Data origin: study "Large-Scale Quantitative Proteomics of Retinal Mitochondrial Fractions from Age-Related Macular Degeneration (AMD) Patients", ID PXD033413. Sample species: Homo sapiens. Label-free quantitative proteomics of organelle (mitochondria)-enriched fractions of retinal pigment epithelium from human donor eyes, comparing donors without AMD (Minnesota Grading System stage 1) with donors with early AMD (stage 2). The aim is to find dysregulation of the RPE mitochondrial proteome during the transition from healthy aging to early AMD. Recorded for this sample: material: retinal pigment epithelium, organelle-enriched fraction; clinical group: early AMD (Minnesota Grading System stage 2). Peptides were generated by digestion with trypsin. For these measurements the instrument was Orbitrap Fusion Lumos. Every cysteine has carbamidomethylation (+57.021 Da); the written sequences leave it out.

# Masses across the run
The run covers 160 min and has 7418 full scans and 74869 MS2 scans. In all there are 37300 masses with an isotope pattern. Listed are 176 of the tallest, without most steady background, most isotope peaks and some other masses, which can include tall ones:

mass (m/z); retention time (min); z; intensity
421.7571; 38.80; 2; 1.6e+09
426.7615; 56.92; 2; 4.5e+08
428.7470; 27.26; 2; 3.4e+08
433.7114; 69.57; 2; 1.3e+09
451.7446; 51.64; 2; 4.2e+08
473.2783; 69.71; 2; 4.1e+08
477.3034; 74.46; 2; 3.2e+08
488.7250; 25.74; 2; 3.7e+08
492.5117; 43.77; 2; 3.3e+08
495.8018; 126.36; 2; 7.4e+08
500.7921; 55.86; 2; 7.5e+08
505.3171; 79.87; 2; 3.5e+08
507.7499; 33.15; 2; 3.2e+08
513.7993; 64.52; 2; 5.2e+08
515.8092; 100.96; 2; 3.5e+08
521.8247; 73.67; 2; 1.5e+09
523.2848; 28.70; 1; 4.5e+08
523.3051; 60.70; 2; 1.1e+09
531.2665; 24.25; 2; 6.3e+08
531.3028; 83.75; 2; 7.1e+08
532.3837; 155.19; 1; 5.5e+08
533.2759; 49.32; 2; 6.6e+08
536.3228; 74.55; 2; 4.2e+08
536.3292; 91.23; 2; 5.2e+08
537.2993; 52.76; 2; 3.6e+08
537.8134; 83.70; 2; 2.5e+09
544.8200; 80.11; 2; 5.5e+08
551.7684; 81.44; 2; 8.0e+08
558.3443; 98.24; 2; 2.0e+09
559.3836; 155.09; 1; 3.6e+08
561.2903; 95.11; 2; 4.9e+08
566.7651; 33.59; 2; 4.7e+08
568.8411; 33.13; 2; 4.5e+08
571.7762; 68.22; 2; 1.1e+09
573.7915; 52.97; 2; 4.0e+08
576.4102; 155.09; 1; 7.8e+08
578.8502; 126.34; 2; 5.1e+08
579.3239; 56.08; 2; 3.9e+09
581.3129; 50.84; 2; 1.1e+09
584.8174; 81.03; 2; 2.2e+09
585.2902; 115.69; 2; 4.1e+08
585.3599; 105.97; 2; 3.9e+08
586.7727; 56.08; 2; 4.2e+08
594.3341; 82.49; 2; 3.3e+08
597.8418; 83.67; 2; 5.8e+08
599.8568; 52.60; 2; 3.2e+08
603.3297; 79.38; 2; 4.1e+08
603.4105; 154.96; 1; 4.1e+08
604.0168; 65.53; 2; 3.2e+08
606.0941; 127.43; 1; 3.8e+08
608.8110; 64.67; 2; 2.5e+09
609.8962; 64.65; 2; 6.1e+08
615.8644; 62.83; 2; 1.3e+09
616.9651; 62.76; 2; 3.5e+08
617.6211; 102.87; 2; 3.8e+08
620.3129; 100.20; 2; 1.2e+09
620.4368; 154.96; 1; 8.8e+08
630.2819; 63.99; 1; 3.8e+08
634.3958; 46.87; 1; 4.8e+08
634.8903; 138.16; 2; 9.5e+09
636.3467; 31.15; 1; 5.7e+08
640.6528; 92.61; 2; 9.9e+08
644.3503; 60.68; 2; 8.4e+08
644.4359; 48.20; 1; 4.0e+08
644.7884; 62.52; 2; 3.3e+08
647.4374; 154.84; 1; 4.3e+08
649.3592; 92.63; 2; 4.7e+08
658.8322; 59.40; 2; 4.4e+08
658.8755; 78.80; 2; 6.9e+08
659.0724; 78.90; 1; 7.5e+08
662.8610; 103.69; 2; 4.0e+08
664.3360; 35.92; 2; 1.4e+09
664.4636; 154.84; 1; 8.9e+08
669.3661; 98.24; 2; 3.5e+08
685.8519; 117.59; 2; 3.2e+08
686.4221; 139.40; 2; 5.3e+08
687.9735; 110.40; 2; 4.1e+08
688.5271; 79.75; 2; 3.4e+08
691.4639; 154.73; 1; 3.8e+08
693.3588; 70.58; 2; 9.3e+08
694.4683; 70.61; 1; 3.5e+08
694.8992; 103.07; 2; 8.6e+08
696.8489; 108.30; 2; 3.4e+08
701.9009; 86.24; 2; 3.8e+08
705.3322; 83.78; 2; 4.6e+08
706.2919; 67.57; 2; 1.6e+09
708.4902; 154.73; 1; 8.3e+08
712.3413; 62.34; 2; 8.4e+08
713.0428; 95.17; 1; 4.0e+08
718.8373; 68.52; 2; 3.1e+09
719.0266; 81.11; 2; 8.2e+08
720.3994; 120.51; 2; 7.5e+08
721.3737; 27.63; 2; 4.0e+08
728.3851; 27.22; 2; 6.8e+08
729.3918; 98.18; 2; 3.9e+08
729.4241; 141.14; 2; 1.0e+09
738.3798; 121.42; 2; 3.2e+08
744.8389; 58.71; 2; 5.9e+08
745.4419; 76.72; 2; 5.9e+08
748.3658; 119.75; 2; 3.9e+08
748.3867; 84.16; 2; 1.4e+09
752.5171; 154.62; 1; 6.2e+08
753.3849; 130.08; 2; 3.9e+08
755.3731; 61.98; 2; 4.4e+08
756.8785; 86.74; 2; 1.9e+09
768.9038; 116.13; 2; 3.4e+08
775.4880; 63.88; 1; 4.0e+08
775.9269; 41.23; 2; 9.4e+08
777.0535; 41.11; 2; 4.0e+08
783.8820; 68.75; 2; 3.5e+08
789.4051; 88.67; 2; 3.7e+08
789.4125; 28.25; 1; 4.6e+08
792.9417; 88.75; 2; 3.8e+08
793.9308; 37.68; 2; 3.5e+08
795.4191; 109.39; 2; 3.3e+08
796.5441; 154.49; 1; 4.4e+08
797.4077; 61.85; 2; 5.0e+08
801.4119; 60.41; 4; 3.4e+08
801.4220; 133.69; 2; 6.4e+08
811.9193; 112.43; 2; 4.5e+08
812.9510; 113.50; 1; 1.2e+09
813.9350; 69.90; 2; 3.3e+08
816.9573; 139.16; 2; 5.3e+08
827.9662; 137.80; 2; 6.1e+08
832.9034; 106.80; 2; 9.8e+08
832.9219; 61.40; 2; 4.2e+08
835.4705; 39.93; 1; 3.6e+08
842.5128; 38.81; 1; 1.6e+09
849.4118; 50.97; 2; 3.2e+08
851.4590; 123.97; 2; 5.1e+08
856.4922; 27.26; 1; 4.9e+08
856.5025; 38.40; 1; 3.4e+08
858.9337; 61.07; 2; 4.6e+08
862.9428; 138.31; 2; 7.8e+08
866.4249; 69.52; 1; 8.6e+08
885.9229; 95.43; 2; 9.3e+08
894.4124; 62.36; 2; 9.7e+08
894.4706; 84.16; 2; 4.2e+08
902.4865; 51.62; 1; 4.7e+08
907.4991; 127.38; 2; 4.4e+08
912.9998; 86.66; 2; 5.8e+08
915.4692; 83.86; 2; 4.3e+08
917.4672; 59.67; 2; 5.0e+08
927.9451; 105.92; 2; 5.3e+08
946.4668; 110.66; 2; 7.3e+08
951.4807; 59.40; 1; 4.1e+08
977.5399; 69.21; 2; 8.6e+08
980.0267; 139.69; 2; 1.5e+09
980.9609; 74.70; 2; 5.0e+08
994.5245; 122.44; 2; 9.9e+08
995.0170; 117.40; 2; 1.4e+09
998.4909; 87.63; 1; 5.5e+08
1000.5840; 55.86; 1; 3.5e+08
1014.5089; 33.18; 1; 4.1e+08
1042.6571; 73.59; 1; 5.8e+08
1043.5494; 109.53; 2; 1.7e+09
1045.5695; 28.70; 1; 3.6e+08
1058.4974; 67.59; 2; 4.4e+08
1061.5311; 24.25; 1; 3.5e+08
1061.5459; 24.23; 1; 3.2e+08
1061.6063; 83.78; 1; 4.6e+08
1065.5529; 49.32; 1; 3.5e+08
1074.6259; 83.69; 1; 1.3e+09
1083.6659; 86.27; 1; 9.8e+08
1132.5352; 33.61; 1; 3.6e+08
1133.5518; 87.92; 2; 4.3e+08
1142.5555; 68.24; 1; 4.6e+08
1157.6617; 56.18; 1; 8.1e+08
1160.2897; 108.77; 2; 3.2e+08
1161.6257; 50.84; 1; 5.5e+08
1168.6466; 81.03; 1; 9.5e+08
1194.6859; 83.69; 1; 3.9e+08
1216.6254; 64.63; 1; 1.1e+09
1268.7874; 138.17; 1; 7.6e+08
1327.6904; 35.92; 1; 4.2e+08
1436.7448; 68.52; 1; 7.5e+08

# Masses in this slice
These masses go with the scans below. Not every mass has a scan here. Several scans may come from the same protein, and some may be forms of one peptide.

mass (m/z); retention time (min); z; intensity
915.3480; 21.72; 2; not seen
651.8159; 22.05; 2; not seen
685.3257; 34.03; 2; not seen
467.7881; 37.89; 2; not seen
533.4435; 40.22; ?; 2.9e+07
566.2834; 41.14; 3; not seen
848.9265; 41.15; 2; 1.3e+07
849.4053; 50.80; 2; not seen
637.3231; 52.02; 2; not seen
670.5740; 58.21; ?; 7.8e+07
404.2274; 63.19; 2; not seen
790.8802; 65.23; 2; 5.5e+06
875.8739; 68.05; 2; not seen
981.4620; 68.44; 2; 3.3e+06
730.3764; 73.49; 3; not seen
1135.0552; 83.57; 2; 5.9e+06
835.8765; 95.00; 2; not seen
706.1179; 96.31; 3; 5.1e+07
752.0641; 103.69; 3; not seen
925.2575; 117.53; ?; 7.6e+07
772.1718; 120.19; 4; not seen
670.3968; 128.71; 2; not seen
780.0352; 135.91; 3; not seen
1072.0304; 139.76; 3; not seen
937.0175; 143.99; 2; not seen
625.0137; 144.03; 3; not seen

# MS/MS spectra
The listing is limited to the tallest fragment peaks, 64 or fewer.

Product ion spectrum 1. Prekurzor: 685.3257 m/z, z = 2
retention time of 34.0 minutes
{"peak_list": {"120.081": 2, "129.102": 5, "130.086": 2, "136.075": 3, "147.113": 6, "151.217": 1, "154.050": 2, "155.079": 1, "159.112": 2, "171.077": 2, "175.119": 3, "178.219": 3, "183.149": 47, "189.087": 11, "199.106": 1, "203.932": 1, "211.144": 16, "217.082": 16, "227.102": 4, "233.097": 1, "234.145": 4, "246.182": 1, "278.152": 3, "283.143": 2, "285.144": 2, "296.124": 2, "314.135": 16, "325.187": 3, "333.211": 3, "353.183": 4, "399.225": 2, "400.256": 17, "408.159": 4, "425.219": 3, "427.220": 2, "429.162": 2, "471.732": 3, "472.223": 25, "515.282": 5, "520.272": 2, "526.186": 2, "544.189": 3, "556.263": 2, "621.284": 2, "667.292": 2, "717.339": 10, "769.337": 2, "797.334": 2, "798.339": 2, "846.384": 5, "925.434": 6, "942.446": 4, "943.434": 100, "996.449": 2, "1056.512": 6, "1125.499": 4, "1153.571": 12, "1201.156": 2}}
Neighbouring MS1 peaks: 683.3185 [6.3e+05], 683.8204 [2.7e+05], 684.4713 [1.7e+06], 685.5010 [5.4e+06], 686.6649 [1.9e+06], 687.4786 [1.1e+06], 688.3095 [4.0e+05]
Leading candidate: SEPIPESN(+0.98)DGPVK
Certainty: near certain
Also possible: -
Fragment ions: 129.102 y1-H2O+, 130.086 y1-NH3+, 147.113 y1+, 183.149 internal PI-CO, 189.087 a2+, 199.106 internal EP-CO, 211.144 internal PI, 217.082 b2+, 227.102 internal EP, 246.182 y2+, 296.124 b3-H2O+, 314.135 b3+, 399.225 a4+, 400.256 y4+, 427.220 b4+, 429.162 internal PESN(+0.98), 472.223 y9++, 515.282 y5+, 544.189 internal PESN(+0.98)D, 717.339 y7+, 846.384 y8+, 925.434 y9-H2O+, 943.434 y9+, 1056.512 y10+, 1153.571 y11+

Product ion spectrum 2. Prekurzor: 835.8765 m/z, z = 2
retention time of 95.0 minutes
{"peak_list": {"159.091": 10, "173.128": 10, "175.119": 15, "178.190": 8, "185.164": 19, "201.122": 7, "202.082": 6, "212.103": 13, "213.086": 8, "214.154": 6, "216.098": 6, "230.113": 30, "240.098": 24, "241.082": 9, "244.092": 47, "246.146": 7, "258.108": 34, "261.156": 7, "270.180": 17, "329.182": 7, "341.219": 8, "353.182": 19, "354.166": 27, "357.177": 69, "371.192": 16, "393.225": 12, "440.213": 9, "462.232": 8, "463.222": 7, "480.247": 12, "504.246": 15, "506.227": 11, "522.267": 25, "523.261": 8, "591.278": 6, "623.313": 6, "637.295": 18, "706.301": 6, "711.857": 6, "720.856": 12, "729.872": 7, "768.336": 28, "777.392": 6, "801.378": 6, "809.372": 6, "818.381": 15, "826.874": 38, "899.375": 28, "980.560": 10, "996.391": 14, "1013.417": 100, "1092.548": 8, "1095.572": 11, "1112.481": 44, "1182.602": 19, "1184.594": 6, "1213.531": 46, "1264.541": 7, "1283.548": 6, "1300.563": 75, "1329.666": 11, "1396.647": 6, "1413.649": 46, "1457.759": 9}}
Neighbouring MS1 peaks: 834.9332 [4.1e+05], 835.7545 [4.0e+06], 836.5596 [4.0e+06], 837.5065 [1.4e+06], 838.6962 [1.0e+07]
Leading candidate: QELSTVNMMDEFAR
Certainty: near certain
Also possible: -
Fragment ions: 173.128 internal LS-CO, 175.119 y1+, 201.122 internal LS, 230.113 a2+, 240.098 b2-H2O+, 241.082 b2-NH3+, 258.108 b2+, 353.182 b3-H2O+, 354.166 b3-NH3+, 371.192 b3+, 393.225 y3+, 440.213 b4-H2O+, 522.267 y4+, 637.295 y5+, 768.336 y6+, 826.874 prec-H2O++, 899.375 y7+, 996.391 y8-NH3+, 1013.417 y8+, 1112.481 y9+, 1213.531 y10+, 1283.548 y11-NH3+, 1300.563 y11+, 1413.649 y12+

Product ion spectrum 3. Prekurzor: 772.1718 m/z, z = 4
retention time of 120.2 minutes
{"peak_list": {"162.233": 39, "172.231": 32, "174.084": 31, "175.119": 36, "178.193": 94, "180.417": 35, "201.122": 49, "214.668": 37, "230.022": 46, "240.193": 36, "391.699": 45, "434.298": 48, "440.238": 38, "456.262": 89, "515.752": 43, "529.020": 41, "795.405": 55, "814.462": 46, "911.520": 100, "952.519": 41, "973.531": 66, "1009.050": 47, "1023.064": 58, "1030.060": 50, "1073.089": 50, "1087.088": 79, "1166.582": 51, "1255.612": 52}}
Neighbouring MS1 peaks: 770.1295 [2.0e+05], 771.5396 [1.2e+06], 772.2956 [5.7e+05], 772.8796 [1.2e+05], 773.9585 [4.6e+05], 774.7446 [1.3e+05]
Leading candidate: unidentified

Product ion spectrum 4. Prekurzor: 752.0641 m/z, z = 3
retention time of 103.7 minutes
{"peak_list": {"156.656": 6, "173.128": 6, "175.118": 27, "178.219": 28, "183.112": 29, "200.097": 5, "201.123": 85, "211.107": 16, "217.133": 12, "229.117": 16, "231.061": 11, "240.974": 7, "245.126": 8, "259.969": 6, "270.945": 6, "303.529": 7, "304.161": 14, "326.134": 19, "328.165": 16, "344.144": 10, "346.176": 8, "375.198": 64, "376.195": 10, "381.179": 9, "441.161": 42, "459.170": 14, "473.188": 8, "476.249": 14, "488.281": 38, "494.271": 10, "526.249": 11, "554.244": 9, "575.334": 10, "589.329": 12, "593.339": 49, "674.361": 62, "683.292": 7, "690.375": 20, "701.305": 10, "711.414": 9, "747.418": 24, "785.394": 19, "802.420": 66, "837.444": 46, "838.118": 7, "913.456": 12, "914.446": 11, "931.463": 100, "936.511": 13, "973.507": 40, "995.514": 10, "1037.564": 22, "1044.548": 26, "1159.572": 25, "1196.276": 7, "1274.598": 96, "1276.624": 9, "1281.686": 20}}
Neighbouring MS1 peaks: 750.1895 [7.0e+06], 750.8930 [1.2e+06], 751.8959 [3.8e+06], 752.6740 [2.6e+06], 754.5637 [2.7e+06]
Leading candidate: VTVHGVPGPEPFTVFTINGGTK
Certainty: near certain
Also possible: -
Fragment ions: 173.128 a2+, 183.112 b2-H2O+, 201.123 b2+, 328.165 internal PFT-H2O, 346.176 internal PFT, 476.249 y5+, 494.271 b5+, 575.334 b6-H2O+, 589.329 y6+, 593.339 b6+, 690.375 y7+, 747.418 b8+, 837.444 y8+, 936.511 y9+, 973.507 b10+, 1037.564 y10+, 1281.686 y12+
Looks chimeric with: EVDDLEQWIAER, charge 2, m/z 751.86; its peaks: 175.118 y1+, 229.117 b2+, 304.161 y2+, 344.144 b3+, 375.198 y3+, 459.170 b4+, 488.281 y4+, 674.361 y5+, 802.420 y6+, 931.463 y7+, 1044.548 y8+, 1159.572 y9+, 1274.598 y10+

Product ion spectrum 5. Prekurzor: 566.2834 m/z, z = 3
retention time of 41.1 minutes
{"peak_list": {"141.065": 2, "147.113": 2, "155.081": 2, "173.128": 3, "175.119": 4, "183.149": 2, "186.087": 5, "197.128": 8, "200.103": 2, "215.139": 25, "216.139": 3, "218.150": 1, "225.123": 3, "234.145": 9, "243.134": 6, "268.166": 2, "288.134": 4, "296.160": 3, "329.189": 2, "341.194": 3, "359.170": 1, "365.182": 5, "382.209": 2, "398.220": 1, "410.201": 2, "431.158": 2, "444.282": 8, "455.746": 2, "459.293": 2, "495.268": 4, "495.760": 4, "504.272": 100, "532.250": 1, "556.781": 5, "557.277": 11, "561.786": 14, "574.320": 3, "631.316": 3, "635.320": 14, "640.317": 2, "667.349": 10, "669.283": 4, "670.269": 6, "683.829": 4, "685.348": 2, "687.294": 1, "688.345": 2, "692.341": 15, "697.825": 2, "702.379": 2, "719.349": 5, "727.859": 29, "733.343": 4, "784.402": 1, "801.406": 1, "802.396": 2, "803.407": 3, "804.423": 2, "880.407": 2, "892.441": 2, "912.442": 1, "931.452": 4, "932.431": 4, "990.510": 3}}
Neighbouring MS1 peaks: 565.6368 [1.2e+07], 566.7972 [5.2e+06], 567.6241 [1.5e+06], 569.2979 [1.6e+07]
Leading candidate: ELANFDPSRPGPPSGR
Certainty: near certain
Also possible: -
Fragment ions: 155.081 internal PG, 175.119 y1+, 186.087 internal AN, 200.103 y4-NH3++, 215.139 a2+, 225.123 b2-H2O+, 243.134 b2+, 296.160 b3-H2O+, 341.194 internal PSR, 410.201 b4-H2O+, 455.746 y9++, 495.268 y5-H2O+, 495.760 y10-NH3++, 504.272 y10++, 557.277 b5-H2O+, 561.786 y11++, 635.320 y12++, 667.349 y7+, 683.829 y13-NH3++, 692.341 y13++, 719.349 y14-NH3++, 727.859 y14++, 784.402 y15++, 990.510 y10-NH3+

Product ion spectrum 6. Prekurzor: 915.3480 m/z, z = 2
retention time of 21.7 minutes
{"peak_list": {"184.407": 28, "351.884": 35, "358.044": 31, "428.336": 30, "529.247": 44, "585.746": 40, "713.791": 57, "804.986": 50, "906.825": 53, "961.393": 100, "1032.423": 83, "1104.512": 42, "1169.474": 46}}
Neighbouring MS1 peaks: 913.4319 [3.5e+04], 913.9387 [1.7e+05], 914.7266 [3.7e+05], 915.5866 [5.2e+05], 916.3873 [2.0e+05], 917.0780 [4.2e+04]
Leading candidate: CENPCHAGSCQPCPR
Certainty: very likely
Also possible: -
Fragment ions: 529.247 y4+, 713.791 y12++, 906.825 prec-NH3++, 961.393 y8+, 1032.423 y9+, 1169.474 y10+

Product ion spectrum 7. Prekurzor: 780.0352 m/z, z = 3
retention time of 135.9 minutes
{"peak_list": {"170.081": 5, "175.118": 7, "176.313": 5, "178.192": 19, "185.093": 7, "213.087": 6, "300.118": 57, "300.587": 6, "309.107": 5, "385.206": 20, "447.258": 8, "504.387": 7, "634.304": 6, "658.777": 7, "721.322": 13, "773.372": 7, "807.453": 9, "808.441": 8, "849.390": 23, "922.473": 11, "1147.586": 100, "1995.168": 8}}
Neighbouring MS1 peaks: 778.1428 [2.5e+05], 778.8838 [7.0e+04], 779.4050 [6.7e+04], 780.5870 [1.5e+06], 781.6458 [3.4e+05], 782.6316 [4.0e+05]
Leading candidate: GTQAALCAFPMVELGASMEQAR
Certainty: toss-up
Also possible: -
Fragment ions: 175.118 y1+, 634.304 y5+, 721.322 y6+, 773.372 b8+, 849.390 y8+

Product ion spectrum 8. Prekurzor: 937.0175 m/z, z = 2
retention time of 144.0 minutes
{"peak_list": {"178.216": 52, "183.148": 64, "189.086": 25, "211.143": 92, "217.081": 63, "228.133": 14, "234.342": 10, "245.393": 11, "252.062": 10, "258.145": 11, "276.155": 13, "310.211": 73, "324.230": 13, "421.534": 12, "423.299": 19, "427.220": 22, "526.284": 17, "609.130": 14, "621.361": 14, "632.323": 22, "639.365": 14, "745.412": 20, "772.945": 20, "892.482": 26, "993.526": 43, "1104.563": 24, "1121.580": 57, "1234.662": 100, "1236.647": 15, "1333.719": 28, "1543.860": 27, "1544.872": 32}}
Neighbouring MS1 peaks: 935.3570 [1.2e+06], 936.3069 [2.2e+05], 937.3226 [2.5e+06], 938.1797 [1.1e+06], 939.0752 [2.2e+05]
Leading candidate: SELPLVIQTFLNLEEK
Certainty: near certain
Also possible: -
Fragment ions: 183.148 internal LP-CO, 189.086 a2+, 211.143 internal LP, 217.081 b2+, 228.133 internal LN, 258.145 y2-H2O+, 276.155 y2+, 310.211 internal PLV, 324.230 internal LPL, 427.220 b4+, 621.361 b6-H2O+, 632.323 y5+, 639.365 b6+, 745.412 y6+, 892.482 y7+, 993.526 y8+, 1104.563 y9-NH3+, 1121.580 y9+, 1234.662 y10+, 1333.719 y11+, 1543.860 y13+, 1544.872 y13+ isotope

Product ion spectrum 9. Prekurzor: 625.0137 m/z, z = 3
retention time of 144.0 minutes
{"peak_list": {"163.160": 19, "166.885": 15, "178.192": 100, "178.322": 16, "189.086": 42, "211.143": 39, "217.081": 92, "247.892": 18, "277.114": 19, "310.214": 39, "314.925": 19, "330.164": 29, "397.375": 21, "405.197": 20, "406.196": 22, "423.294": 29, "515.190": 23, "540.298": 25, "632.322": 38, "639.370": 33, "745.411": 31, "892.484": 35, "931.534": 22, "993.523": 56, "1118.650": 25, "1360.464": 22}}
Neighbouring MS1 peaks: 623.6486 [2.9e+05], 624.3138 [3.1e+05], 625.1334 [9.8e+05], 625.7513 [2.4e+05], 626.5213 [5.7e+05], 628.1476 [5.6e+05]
Same neutral mass as scan 8, in a different charge state and at about the same time. The peaks in common include scan 8's b2+, b6+, y5+, y6+, y7+ and y8+.
Leading candidate: SELPLVIQTFLNLEEK
Certainty: near certain
Also possible: -
Fragment ions: 189.086 a2+, 211.143 internal LP, 217.081 b2+, 310.214 internal PLV, 330.164 b3+, 405.197 y3+, 423.294 internal LPLV, 540.298 b5+, 632.322 y5+, 639.370 b6+, 745.411 y6+, 892.484 y7+, 993.523 y8+

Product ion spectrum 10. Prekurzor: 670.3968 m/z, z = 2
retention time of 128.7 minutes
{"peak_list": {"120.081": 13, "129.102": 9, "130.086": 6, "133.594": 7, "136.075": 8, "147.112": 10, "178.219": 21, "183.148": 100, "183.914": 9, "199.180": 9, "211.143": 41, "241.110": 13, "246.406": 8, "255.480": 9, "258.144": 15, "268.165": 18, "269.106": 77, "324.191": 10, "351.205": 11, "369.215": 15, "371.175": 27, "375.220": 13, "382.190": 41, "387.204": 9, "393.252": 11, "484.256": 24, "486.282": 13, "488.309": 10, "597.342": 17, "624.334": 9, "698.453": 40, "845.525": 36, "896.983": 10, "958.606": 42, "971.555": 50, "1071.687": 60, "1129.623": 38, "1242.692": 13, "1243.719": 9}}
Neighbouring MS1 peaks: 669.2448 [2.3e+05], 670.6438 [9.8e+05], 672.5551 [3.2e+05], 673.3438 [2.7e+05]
Leading candidate: MHLLFPLTLVR
Certainty: very likely
Also possible: -
Fragment ions: 120.081 F immonium, 241.110 a2+, 269.106 b2+, 382.190 b3+, 624.334 b5-H2O+, 698.453 y6+, 845.525 y7+, 958.606 y8+, 1071.687 y9+

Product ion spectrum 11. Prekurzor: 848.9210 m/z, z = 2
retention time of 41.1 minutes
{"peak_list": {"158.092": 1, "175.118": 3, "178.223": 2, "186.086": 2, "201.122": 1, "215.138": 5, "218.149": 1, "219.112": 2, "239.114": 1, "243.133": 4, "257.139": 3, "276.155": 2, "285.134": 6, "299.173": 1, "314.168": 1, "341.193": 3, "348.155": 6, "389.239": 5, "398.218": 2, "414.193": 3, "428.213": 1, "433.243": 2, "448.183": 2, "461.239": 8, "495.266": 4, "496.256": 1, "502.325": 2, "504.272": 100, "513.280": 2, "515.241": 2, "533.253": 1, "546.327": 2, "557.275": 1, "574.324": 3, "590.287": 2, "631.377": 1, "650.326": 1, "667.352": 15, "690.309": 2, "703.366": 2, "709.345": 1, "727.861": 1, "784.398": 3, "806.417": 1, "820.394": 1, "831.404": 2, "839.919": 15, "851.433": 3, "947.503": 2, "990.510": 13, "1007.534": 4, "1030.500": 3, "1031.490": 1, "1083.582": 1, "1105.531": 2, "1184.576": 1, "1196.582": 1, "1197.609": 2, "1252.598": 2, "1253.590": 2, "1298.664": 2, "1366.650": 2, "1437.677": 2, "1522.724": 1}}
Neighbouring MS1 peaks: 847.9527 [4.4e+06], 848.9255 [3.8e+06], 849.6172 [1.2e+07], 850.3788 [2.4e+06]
Same neutral mass as scan 5, at another charge and at about the same time. The peaks in common include that scan's b2+, y1+, y7+, y10++, y14++ and y15++.
Leading candidate: ELANFDPSRPGPPSGR
Certainty: near certain
Also possible: -
Fragment ions: 158.092 y1-NH3+, 175.118 y1+, 186.086 internal AN, 215.138 a2+, 243.133 b2+, 299.173 internal LAN, 314.168 b3+, 341.193 internal PSR, 398.218 y4-H2O+, 428.213 b4+, 448.183 internal ANFD, 495.266 y5-H2O+, 496.256 y5-NH3+, 504.272 y10++, 513.280 y5+, 557.275 b5-H2O+, 650.326 y7-NH3+, 667.352 y7+, 690.309 b6+, 727.861 y14++, 784.398 y15++, 806.417 y8-NH3+, 839.919 prec-H2O++, 990.510 y10-NH3+, 1007.534 y10+, 1030.500 b9+, 1105.531 y11-NH3+, 1184.576 b11+, 1252.598 y12-NH3+, 1366.650 y13-NH3+, 1437.677 y14-NH3+, 1522.724 b15+

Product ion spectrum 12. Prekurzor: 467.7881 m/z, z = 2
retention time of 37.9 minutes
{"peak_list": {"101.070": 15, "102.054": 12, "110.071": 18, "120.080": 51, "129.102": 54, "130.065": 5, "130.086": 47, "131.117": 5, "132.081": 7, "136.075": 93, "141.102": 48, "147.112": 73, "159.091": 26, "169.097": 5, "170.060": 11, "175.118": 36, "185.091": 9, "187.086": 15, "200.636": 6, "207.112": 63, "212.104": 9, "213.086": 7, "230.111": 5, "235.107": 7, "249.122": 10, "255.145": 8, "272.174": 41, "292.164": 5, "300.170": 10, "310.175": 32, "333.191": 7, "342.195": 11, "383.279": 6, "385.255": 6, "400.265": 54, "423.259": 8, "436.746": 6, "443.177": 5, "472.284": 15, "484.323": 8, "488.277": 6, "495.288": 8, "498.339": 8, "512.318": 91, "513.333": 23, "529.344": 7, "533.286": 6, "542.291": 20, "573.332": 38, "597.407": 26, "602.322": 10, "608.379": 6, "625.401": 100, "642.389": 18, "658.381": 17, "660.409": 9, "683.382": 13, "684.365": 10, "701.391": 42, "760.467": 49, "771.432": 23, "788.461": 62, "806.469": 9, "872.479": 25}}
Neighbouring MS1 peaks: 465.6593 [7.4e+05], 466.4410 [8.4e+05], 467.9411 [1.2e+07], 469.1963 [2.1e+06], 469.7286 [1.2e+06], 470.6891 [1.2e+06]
Leading candidate: RLIELYK
Certainty: near certain
Also possible: -
Fragment ions: 102.054 E immonium, 129.102 y1-H2O+, 130.086 y1-NH3+, 136.075 Y immonium, 147.112 y1+, 292.164 y2-H2O+, 310.175 y2+, 383.279 b3+, 423.259 y3+, 484.323 a4+, 495.288 b4-NH3+, 512.318 b4+, 597.407 a5+, 608.379 b5-NH3+, 625.401 b5+, 760.467 a6+, 771.432 b6-NH3+, 788.461 b6+

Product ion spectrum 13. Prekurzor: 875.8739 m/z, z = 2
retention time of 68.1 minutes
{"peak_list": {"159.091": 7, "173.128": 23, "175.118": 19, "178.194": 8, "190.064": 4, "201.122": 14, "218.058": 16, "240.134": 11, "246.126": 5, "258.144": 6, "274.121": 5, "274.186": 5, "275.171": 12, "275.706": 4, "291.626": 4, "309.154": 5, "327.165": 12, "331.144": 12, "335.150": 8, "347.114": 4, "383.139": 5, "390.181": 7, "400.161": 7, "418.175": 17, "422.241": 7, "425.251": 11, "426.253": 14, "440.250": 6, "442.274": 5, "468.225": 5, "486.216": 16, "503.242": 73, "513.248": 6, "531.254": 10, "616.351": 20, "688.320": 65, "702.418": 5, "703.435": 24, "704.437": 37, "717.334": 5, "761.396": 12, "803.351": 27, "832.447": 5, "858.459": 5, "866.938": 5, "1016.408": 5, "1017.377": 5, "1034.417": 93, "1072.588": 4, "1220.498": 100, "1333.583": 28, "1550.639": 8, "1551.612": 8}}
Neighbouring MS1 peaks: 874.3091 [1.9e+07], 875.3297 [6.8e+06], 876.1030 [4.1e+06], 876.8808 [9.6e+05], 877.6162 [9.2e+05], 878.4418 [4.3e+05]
Leading candidate: SLGCLWCADGQPACR
Certainty: near certain
Also possible: -
Fragment ions: 159.091 W immonium, 173.128 a2+, 175.118 y1+, 190.064 internal GC-CO, 201.122 b2+, 218.058 internal GC, 240.134 b3-H2O+, 246.126 internal CL-CO, 258.144 b3+, 274.121 internal CL, 331.144 internal LGC, 335.150 y2+, 390.181 a4+, 400.161 b4-H2O+, 418.175 b4+, 486.216 y4-NH3+, 503.242 y4+, 513.248 b5-H2O+, 531.254 b5+, 688.320 y6+, 717.334 b6+, 803.351 y7+, 1016.408 y9-H2O+, 1017.377 y9-NH3+, 1034.417 y9+, 1220.498 y10+, 1333.583 y11+, 1550.639 y13+

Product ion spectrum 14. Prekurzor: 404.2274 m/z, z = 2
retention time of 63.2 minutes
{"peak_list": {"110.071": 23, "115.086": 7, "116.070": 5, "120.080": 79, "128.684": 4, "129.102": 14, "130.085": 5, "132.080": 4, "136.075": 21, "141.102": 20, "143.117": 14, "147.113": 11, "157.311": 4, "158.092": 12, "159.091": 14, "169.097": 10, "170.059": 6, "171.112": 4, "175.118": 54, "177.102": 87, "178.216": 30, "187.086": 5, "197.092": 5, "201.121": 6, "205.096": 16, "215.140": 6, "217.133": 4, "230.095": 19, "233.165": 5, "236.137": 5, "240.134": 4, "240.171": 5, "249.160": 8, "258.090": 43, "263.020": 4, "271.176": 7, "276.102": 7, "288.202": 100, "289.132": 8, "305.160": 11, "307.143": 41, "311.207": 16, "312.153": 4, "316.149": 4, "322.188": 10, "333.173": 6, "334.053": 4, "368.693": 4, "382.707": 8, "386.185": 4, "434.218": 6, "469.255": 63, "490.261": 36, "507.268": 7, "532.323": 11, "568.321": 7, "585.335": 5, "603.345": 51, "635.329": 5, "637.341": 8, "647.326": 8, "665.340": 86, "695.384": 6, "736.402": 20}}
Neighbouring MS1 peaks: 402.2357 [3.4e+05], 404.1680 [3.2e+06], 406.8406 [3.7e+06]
Leading candidate: AVS(-18.01)VFFR
Certainty: very likely
Also possible: -
Fragment ions: 120.080 F immonium, 143.117 a2+, 158.092 y1-NH3+, 171.112 b2+, 175.118 y1+, 240.134 b3+, 305.160 y2-NH3+, 322.188 y2+, 469.255 y3+, 568.321 y4+, 637.341 y5+, 736.402 y6+

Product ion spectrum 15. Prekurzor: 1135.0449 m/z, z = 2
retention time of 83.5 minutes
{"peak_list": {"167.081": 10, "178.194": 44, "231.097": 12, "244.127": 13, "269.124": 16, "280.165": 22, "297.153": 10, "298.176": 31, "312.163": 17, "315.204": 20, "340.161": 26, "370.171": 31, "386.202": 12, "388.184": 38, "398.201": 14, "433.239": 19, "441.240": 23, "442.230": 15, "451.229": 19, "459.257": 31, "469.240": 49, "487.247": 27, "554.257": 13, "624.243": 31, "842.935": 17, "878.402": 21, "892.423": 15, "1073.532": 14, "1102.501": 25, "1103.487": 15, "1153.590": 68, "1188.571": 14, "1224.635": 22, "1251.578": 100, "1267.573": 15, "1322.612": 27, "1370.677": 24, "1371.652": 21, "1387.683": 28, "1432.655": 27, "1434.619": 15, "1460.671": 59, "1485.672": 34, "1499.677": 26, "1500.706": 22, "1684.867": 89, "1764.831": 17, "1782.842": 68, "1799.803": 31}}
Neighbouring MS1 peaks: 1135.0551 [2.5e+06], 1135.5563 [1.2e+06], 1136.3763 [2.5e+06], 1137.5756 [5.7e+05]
Leading candidate: AATSGVPSIYAPSTYAHLS(+79.97)PAK
Certainty: very likely
Also possible: -
Fragment ions: 244.127 b3+, 298.176 y3-NH3+, 315.204 y3+, 370.171 b5-H2O+, 388.184 b5+, 459.257 a6+, 469.240 b6-H2O+, 487.247 b6+, 842.935 y16-H3PO4++, 1153.590 y11-H3PO4+, 1224.635 y12-H3PO4+, 1251.578 y11+, 1322.612 y12+, 1387.683 y13-H3PO4+, 1485.672 y13+, 1684.867 y16-H3PO4+, 1764.831 y16-H2O+, 1782.842 y16+

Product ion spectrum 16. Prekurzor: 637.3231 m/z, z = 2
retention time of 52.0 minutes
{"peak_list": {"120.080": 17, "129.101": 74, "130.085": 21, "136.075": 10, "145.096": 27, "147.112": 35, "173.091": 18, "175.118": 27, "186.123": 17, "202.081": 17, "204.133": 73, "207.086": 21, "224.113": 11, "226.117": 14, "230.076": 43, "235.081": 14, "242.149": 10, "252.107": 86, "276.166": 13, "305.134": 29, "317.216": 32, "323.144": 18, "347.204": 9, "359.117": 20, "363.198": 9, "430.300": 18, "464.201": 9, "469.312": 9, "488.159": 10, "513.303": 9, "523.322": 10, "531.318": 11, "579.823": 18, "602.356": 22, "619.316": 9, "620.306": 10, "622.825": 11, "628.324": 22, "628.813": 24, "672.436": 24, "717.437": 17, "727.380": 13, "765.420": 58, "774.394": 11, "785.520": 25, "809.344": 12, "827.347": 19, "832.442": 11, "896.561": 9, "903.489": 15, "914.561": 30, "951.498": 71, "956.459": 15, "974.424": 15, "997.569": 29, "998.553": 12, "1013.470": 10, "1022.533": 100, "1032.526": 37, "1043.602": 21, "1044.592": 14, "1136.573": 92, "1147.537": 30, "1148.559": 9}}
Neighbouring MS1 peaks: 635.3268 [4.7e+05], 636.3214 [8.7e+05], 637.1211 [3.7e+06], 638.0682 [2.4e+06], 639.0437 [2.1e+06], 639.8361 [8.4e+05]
Leading candidate: HNAWYAALATR
Certainty: near certain
Also possible: -
Fragment ions: 136.075 Y immonium, 175.118 y1+, 224.113 a2+, 235.081 b2-NH3+, 252.107 b2+, 276.166 y2+, 305.134 b3-H2O+, 323.144 b3+, 347.204 y3+, 531.318 y5+, 602.356 y6+, 628.813 prec-NH3++, 765.420 y7+, 951.498 y8+, 1022.533 y9+, 1136.573 y10+

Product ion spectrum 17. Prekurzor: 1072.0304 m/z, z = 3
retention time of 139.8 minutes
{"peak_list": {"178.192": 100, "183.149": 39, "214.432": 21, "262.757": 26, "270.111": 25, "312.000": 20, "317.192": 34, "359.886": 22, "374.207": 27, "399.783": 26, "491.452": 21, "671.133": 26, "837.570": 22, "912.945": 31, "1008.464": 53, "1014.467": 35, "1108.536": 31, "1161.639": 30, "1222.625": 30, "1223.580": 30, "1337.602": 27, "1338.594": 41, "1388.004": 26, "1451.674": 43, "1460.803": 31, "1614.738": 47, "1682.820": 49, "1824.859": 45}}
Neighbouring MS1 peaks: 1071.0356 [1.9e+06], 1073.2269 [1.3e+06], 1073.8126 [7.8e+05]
Leading candidate: unassigned

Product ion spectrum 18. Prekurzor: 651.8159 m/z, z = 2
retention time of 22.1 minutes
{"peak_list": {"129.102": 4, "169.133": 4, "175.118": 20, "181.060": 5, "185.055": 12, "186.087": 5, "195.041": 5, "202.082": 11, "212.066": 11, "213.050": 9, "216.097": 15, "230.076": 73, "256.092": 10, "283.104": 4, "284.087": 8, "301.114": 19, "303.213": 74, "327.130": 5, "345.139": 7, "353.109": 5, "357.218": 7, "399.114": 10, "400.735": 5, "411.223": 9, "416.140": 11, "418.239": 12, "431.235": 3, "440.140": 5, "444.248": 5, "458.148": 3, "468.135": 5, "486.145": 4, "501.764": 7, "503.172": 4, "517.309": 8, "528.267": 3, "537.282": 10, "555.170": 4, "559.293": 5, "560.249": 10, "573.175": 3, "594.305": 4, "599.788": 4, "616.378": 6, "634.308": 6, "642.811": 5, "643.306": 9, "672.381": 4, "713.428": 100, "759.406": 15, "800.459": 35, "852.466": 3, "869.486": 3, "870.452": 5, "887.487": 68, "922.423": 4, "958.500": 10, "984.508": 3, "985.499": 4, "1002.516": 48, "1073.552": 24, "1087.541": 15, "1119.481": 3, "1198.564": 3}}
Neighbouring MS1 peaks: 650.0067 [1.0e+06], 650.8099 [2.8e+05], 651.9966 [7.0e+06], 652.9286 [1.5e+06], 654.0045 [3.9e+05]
Leading candidate: SQEAQSLQQQR
Certainty: likely
Also possible: -
Fragment ions: 175.118 y1+, 216.097 b2+, 327.130 b3-H2O+, 345.139 b3+, 431.235 y3+, 559.293 y4+, 599.788 y10-NH3++, 642.811 prec-H2O++, 643.306 prec-NH3++, 672.381 y5+, 759.406 y6+, 958.500 y8+, 1087.541 y9+

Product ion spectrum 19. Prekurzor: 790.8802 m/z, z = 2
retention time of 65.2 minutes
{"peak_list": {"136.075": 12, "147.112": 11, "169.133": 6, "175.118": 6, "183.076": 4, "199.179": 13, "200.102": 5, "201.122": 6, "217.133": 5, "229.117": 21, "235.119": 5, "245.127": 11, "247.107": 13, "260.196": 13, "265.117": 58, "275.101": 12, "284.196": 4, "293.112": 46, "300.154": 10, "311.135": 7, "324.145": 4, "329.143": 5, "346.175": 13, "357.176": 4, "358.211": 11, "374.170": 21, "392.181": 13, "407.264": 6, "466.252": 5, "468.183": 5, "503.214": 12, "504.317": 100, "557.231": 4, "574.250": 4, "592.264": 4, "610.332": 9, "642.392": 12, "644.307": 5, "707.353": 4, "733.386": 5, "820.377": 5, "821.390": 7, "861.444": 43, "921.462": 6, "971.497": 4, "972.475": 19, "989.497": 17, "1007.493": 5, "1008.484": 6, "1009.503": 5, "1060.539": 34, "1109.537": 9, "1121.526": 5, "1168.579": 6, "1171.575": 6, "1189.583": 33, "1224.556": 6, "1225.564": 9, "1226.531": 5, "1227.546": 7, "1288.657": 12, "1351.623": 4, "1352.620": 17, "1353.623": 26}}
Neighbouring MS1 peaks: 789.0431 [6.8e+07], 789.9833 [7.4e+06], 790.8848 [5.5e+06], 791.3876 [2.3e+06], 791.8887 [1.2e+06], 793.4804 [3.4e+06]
Leading candidate: EYVEAQAGNDPFLK
Certainty: near certain
Also possible: -
Fragment ions: 136.075 Y immonium, 147.112 y1+, 200.102 internal AQ, 201.122 internal VE-CO, 217.133 internal PF-CO, 229.117 internal VE, 245.127 internal PF, 260.196 y2+, 265.117 a2+, 275.101 b2-H2O+, 293.112 b2+, 300.154 internal VEA, 311.135 internal EAQ-H2O, 329.143 internal EAQ, 358.211 internal PFL, 374.170 b3-H2O+, 392.181 b3+, 407.264 y3+, 503.214 b4-H2O+, 504.317 y4+, 574.250 b5-H2O+, 592.264 b5+, 733.386 y6+, 861.444 y8+, 971.497 y9-H2O+, 972.475 y9-NH3+, 989.497 y9+, 1060.539 y10+, 1171.575 y11-H2O+, 1189.583 y11+, 1288.657 y12+

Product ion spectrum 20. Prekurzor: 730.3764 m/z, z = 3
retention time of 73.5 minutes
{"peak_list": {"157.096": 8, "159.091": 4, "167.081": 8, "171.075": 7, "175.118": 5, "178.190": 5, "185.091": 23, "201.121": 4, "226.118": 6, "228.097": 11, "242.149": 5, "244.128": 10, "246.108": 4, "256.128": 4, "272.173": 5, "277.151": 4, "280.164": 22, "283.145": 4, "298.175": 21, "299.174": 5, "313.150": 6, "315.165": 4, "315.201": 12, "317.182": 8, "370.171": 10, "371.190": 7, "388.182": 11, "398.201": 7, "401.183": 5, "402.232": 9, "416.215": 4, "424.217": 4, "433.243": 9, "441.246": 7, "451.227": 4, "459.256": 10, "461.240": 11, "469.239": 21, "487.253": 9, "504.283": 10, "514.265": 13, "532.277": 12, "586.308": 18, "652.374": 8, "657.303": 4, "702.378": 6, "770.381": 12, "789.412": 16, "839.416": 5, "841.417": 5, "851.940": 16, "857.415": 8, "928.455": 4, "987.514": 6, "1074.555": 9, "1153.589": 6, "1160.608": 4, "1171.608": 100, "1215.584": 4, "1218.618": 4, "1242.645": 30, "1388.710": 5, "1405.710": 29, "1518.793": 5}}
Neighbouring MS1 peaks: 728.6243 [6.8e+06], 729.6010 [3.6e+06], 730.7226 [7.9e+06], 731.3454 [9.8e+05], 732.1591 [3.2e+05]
Compared with scan 15, this peptide measures about 79.97 Da lighter. Shared peaks include that scan's b3+, b5+, b6+ and y3+. Moved by the same mass: that scan's y11+ to 1171.608, y12+ to 1242.645, y13+ to 1405.710.
Leading candidate: AATSGVPSIYAPSTYAHLSPAK
Certainty: near certain
Also possible: -
Fragment ions: 157.096 internal GV, 167.081 internal PS-H2O, 185.091 internal PS, 201.121 y2-NH3+, 226.118 b3-H2O+, 228.097 internal TSG-H2O, 244.128 b3+, 246.108 internal TSG, 256.128 internal APS, 298.175 y3-NH3+, 313.150 b4-H2O+, 315.201 y3+, 370.171 b5-H2O+, 388.182 b5+, 402.232 y4+, 459.256 a6+, 461.240 internal PSIY, 469.239 b6-H2O+, 487.253 b6+, 532.277 internal PSIYA, 586.308 y11++, 652.374 y6+, 851.940 y16++, 987.514 y9+, 1074.555 y10+, 1153.589 y11-H2O+, 1171.608 y11+, 1242.645 y12+, 1405.710 y13+, 1518.793 y14+

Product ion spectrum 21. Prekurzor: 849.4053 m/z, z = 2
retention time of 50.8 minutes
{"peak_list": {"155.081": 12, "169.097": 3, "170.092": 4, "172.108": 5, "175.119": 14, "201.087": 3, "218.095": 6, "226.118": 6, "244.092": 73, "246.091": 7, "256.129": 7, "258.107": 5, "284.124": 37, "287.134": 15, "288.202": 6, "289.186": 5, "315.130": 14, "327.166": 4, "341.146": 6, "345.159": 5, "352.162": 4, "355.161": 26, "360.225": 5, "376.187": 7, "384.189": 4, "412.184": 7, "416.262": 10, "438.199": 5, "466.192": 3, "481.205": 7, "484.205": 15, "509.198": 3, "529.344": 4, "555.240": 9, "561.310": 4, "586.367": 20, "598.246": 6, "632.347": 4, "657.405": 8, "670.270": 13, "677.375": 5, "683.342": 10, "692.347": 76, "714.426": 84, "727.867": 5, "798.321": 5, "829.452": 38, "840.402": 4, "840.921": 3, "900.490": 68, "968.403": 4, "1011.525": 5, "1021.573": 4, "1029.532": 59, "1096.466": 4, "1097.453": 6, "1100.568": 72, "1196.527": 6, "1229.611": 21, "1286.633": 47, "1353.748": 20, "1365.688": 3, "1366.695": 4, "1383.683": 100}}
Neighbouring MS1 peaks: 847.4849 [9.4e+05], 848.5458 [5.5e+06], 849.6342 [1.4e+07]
Leading candidate: AGDAPGEAEADGAGLQLR
Certainty: near certain
Also possible: -
Fragment ions: 155.081 internal PG, 169.097 internal AP, 175.119 y1+, 201.087 internal EA, 226.118 internal APG, 244.092 b3+, 258.107 internal GEA, 284.124 internal DAP, 287.134 a4+, 288.202 y2+, 315.130 b4+, 341.146 internal GDAP, 355.161 internal APGE, 384.189 a5+, 412.184 b5+, 416.262 y3+, 484.205 internal PGEAE, 529.344 y4+, 555.240 internal PGEAEA, 586.367 y5+, 598.246 b7+, 657.405 y6+, 683.342 y14-H2O++, 692.347 y14++, 714.426 y7+, 727.867 y15++, 798.321 b9+, 829.452 y8+, 840.402 prec-H2O++, 900.490 y9+, 1011.525 y10-H2O+, 1029.532 y10+, 1100.568 y11+, 1229.611 y12+, 1286.633 y13+, 1383.683 y14+

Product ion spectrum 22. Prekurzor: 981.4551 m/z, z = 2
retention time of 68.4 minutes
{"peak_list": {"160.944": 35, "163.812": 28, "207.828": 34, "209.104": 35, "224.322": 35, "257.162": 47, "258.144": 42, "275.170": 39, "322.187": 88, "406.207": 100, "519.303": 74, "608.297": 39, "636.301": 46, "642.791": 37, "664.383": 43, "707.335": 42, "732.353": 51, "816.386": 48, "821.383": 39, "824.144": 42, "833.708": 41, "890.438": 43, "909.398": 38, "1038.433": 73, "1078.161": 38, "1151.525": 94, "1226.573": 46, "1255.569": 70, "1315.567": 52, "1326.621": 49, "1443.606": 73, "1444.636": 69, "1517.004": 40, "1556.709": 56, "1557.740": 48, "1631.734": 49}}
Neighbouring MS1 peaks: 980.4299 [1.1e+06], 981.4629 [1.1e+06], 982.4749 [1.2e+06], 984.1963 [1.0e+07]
Leading candidate: MAQPAHASDEIYEIMQK
Certainty: near certain
Also possible: -
Fragment ions: 209.104 internal AH, 257.162 y2-H2O+, 258.144 y2-NH3+, 275.170 y2+, 406.207 y3+, 519.303 y4+, 608.297 a6+, 636.301 b6+, 707.335 b7+, 732.353 y12++, 816.386 y14++, 909.398 b9+, 1038.433 b10+, 1151.525 b11+, 1255.569 y10+, 1326.621 y11+, 1443.606 b13+, 1556.709 b14+

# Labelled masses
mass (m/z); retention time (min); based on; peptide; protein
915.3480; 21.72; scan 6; CENPCHAGSCQPCPR; NFXL1
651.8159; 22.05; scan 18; SQEAQSLQQQR (uncertain); GOLGA2, if the peptide is right
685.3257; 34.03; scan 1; SEPIPESN(+0.98)DGPVK; PDIA3
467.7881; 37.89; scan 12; RLIELYK; TALDO1
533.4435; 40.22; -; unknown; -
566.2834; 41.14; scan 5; ELANFDPSRPGPPSGR; LSR
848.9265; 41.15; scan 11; ELANFDPSRPGPPSGR; LSR
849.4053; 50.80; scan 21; AGDAPGEAEADGAGLQLR; SLC16A8
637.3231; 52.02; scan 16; HNAWYAALATR; LDHD
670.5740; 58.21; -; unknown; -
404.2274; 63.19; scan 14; AVS(-18.01)VFFR; SLC16A8
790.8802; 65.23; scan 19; EYVEAQAGNDPFLK; GNGT2
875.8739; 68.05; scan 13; SLGCLWCADGQPACR; PLXNB3
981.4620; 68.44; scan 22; MAQPAHASDEIYEIMQK; PDGFRB
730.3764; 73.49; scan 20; AATSGVPSIYAPSTYAHLSPAK; LSR
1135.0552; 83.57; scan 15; AATSGVPSIYAPSTYAHLS(+79.97)PAK; LSR
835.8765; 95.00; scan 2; QELSTVNMMDEFAR; GET1
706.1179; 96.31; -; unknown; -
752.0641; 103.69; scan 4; VTVHGVPGPEPFTVFTINGGTK; PLCE1
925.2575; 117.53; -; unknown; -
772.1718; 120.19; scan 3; unknown; -
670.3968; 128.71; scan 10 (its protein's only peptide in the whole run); MHLLFPLTLVR; TMEM59 (rests on one peptide)
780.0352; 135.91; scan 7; GTQAALCAFPMVELGASMEQAR (uncertain); PLXNB3, if the peptide is right
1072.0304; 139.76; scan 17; unknown; -
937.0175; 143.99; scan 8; SELPLVIQTFLNLEEK; SLC38A3
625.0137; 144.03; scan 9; SELPLVIQTFLNLEEK; SLC38A3

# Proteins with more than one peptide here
- Scans 5, 11, 15 and 20: 2 peptides of Lipolysis-stimulated lipoprotein receptor (LSR, Q86X29). These scans cover residues 314-335 and 411-426 of its 649 residues.
- Scans 14 and 21: 2 peptides of Monocarboxylate transporter 3 (SLC16A8, O95907). These scans cover residues 38-44 and 213-230 of its 504 residues.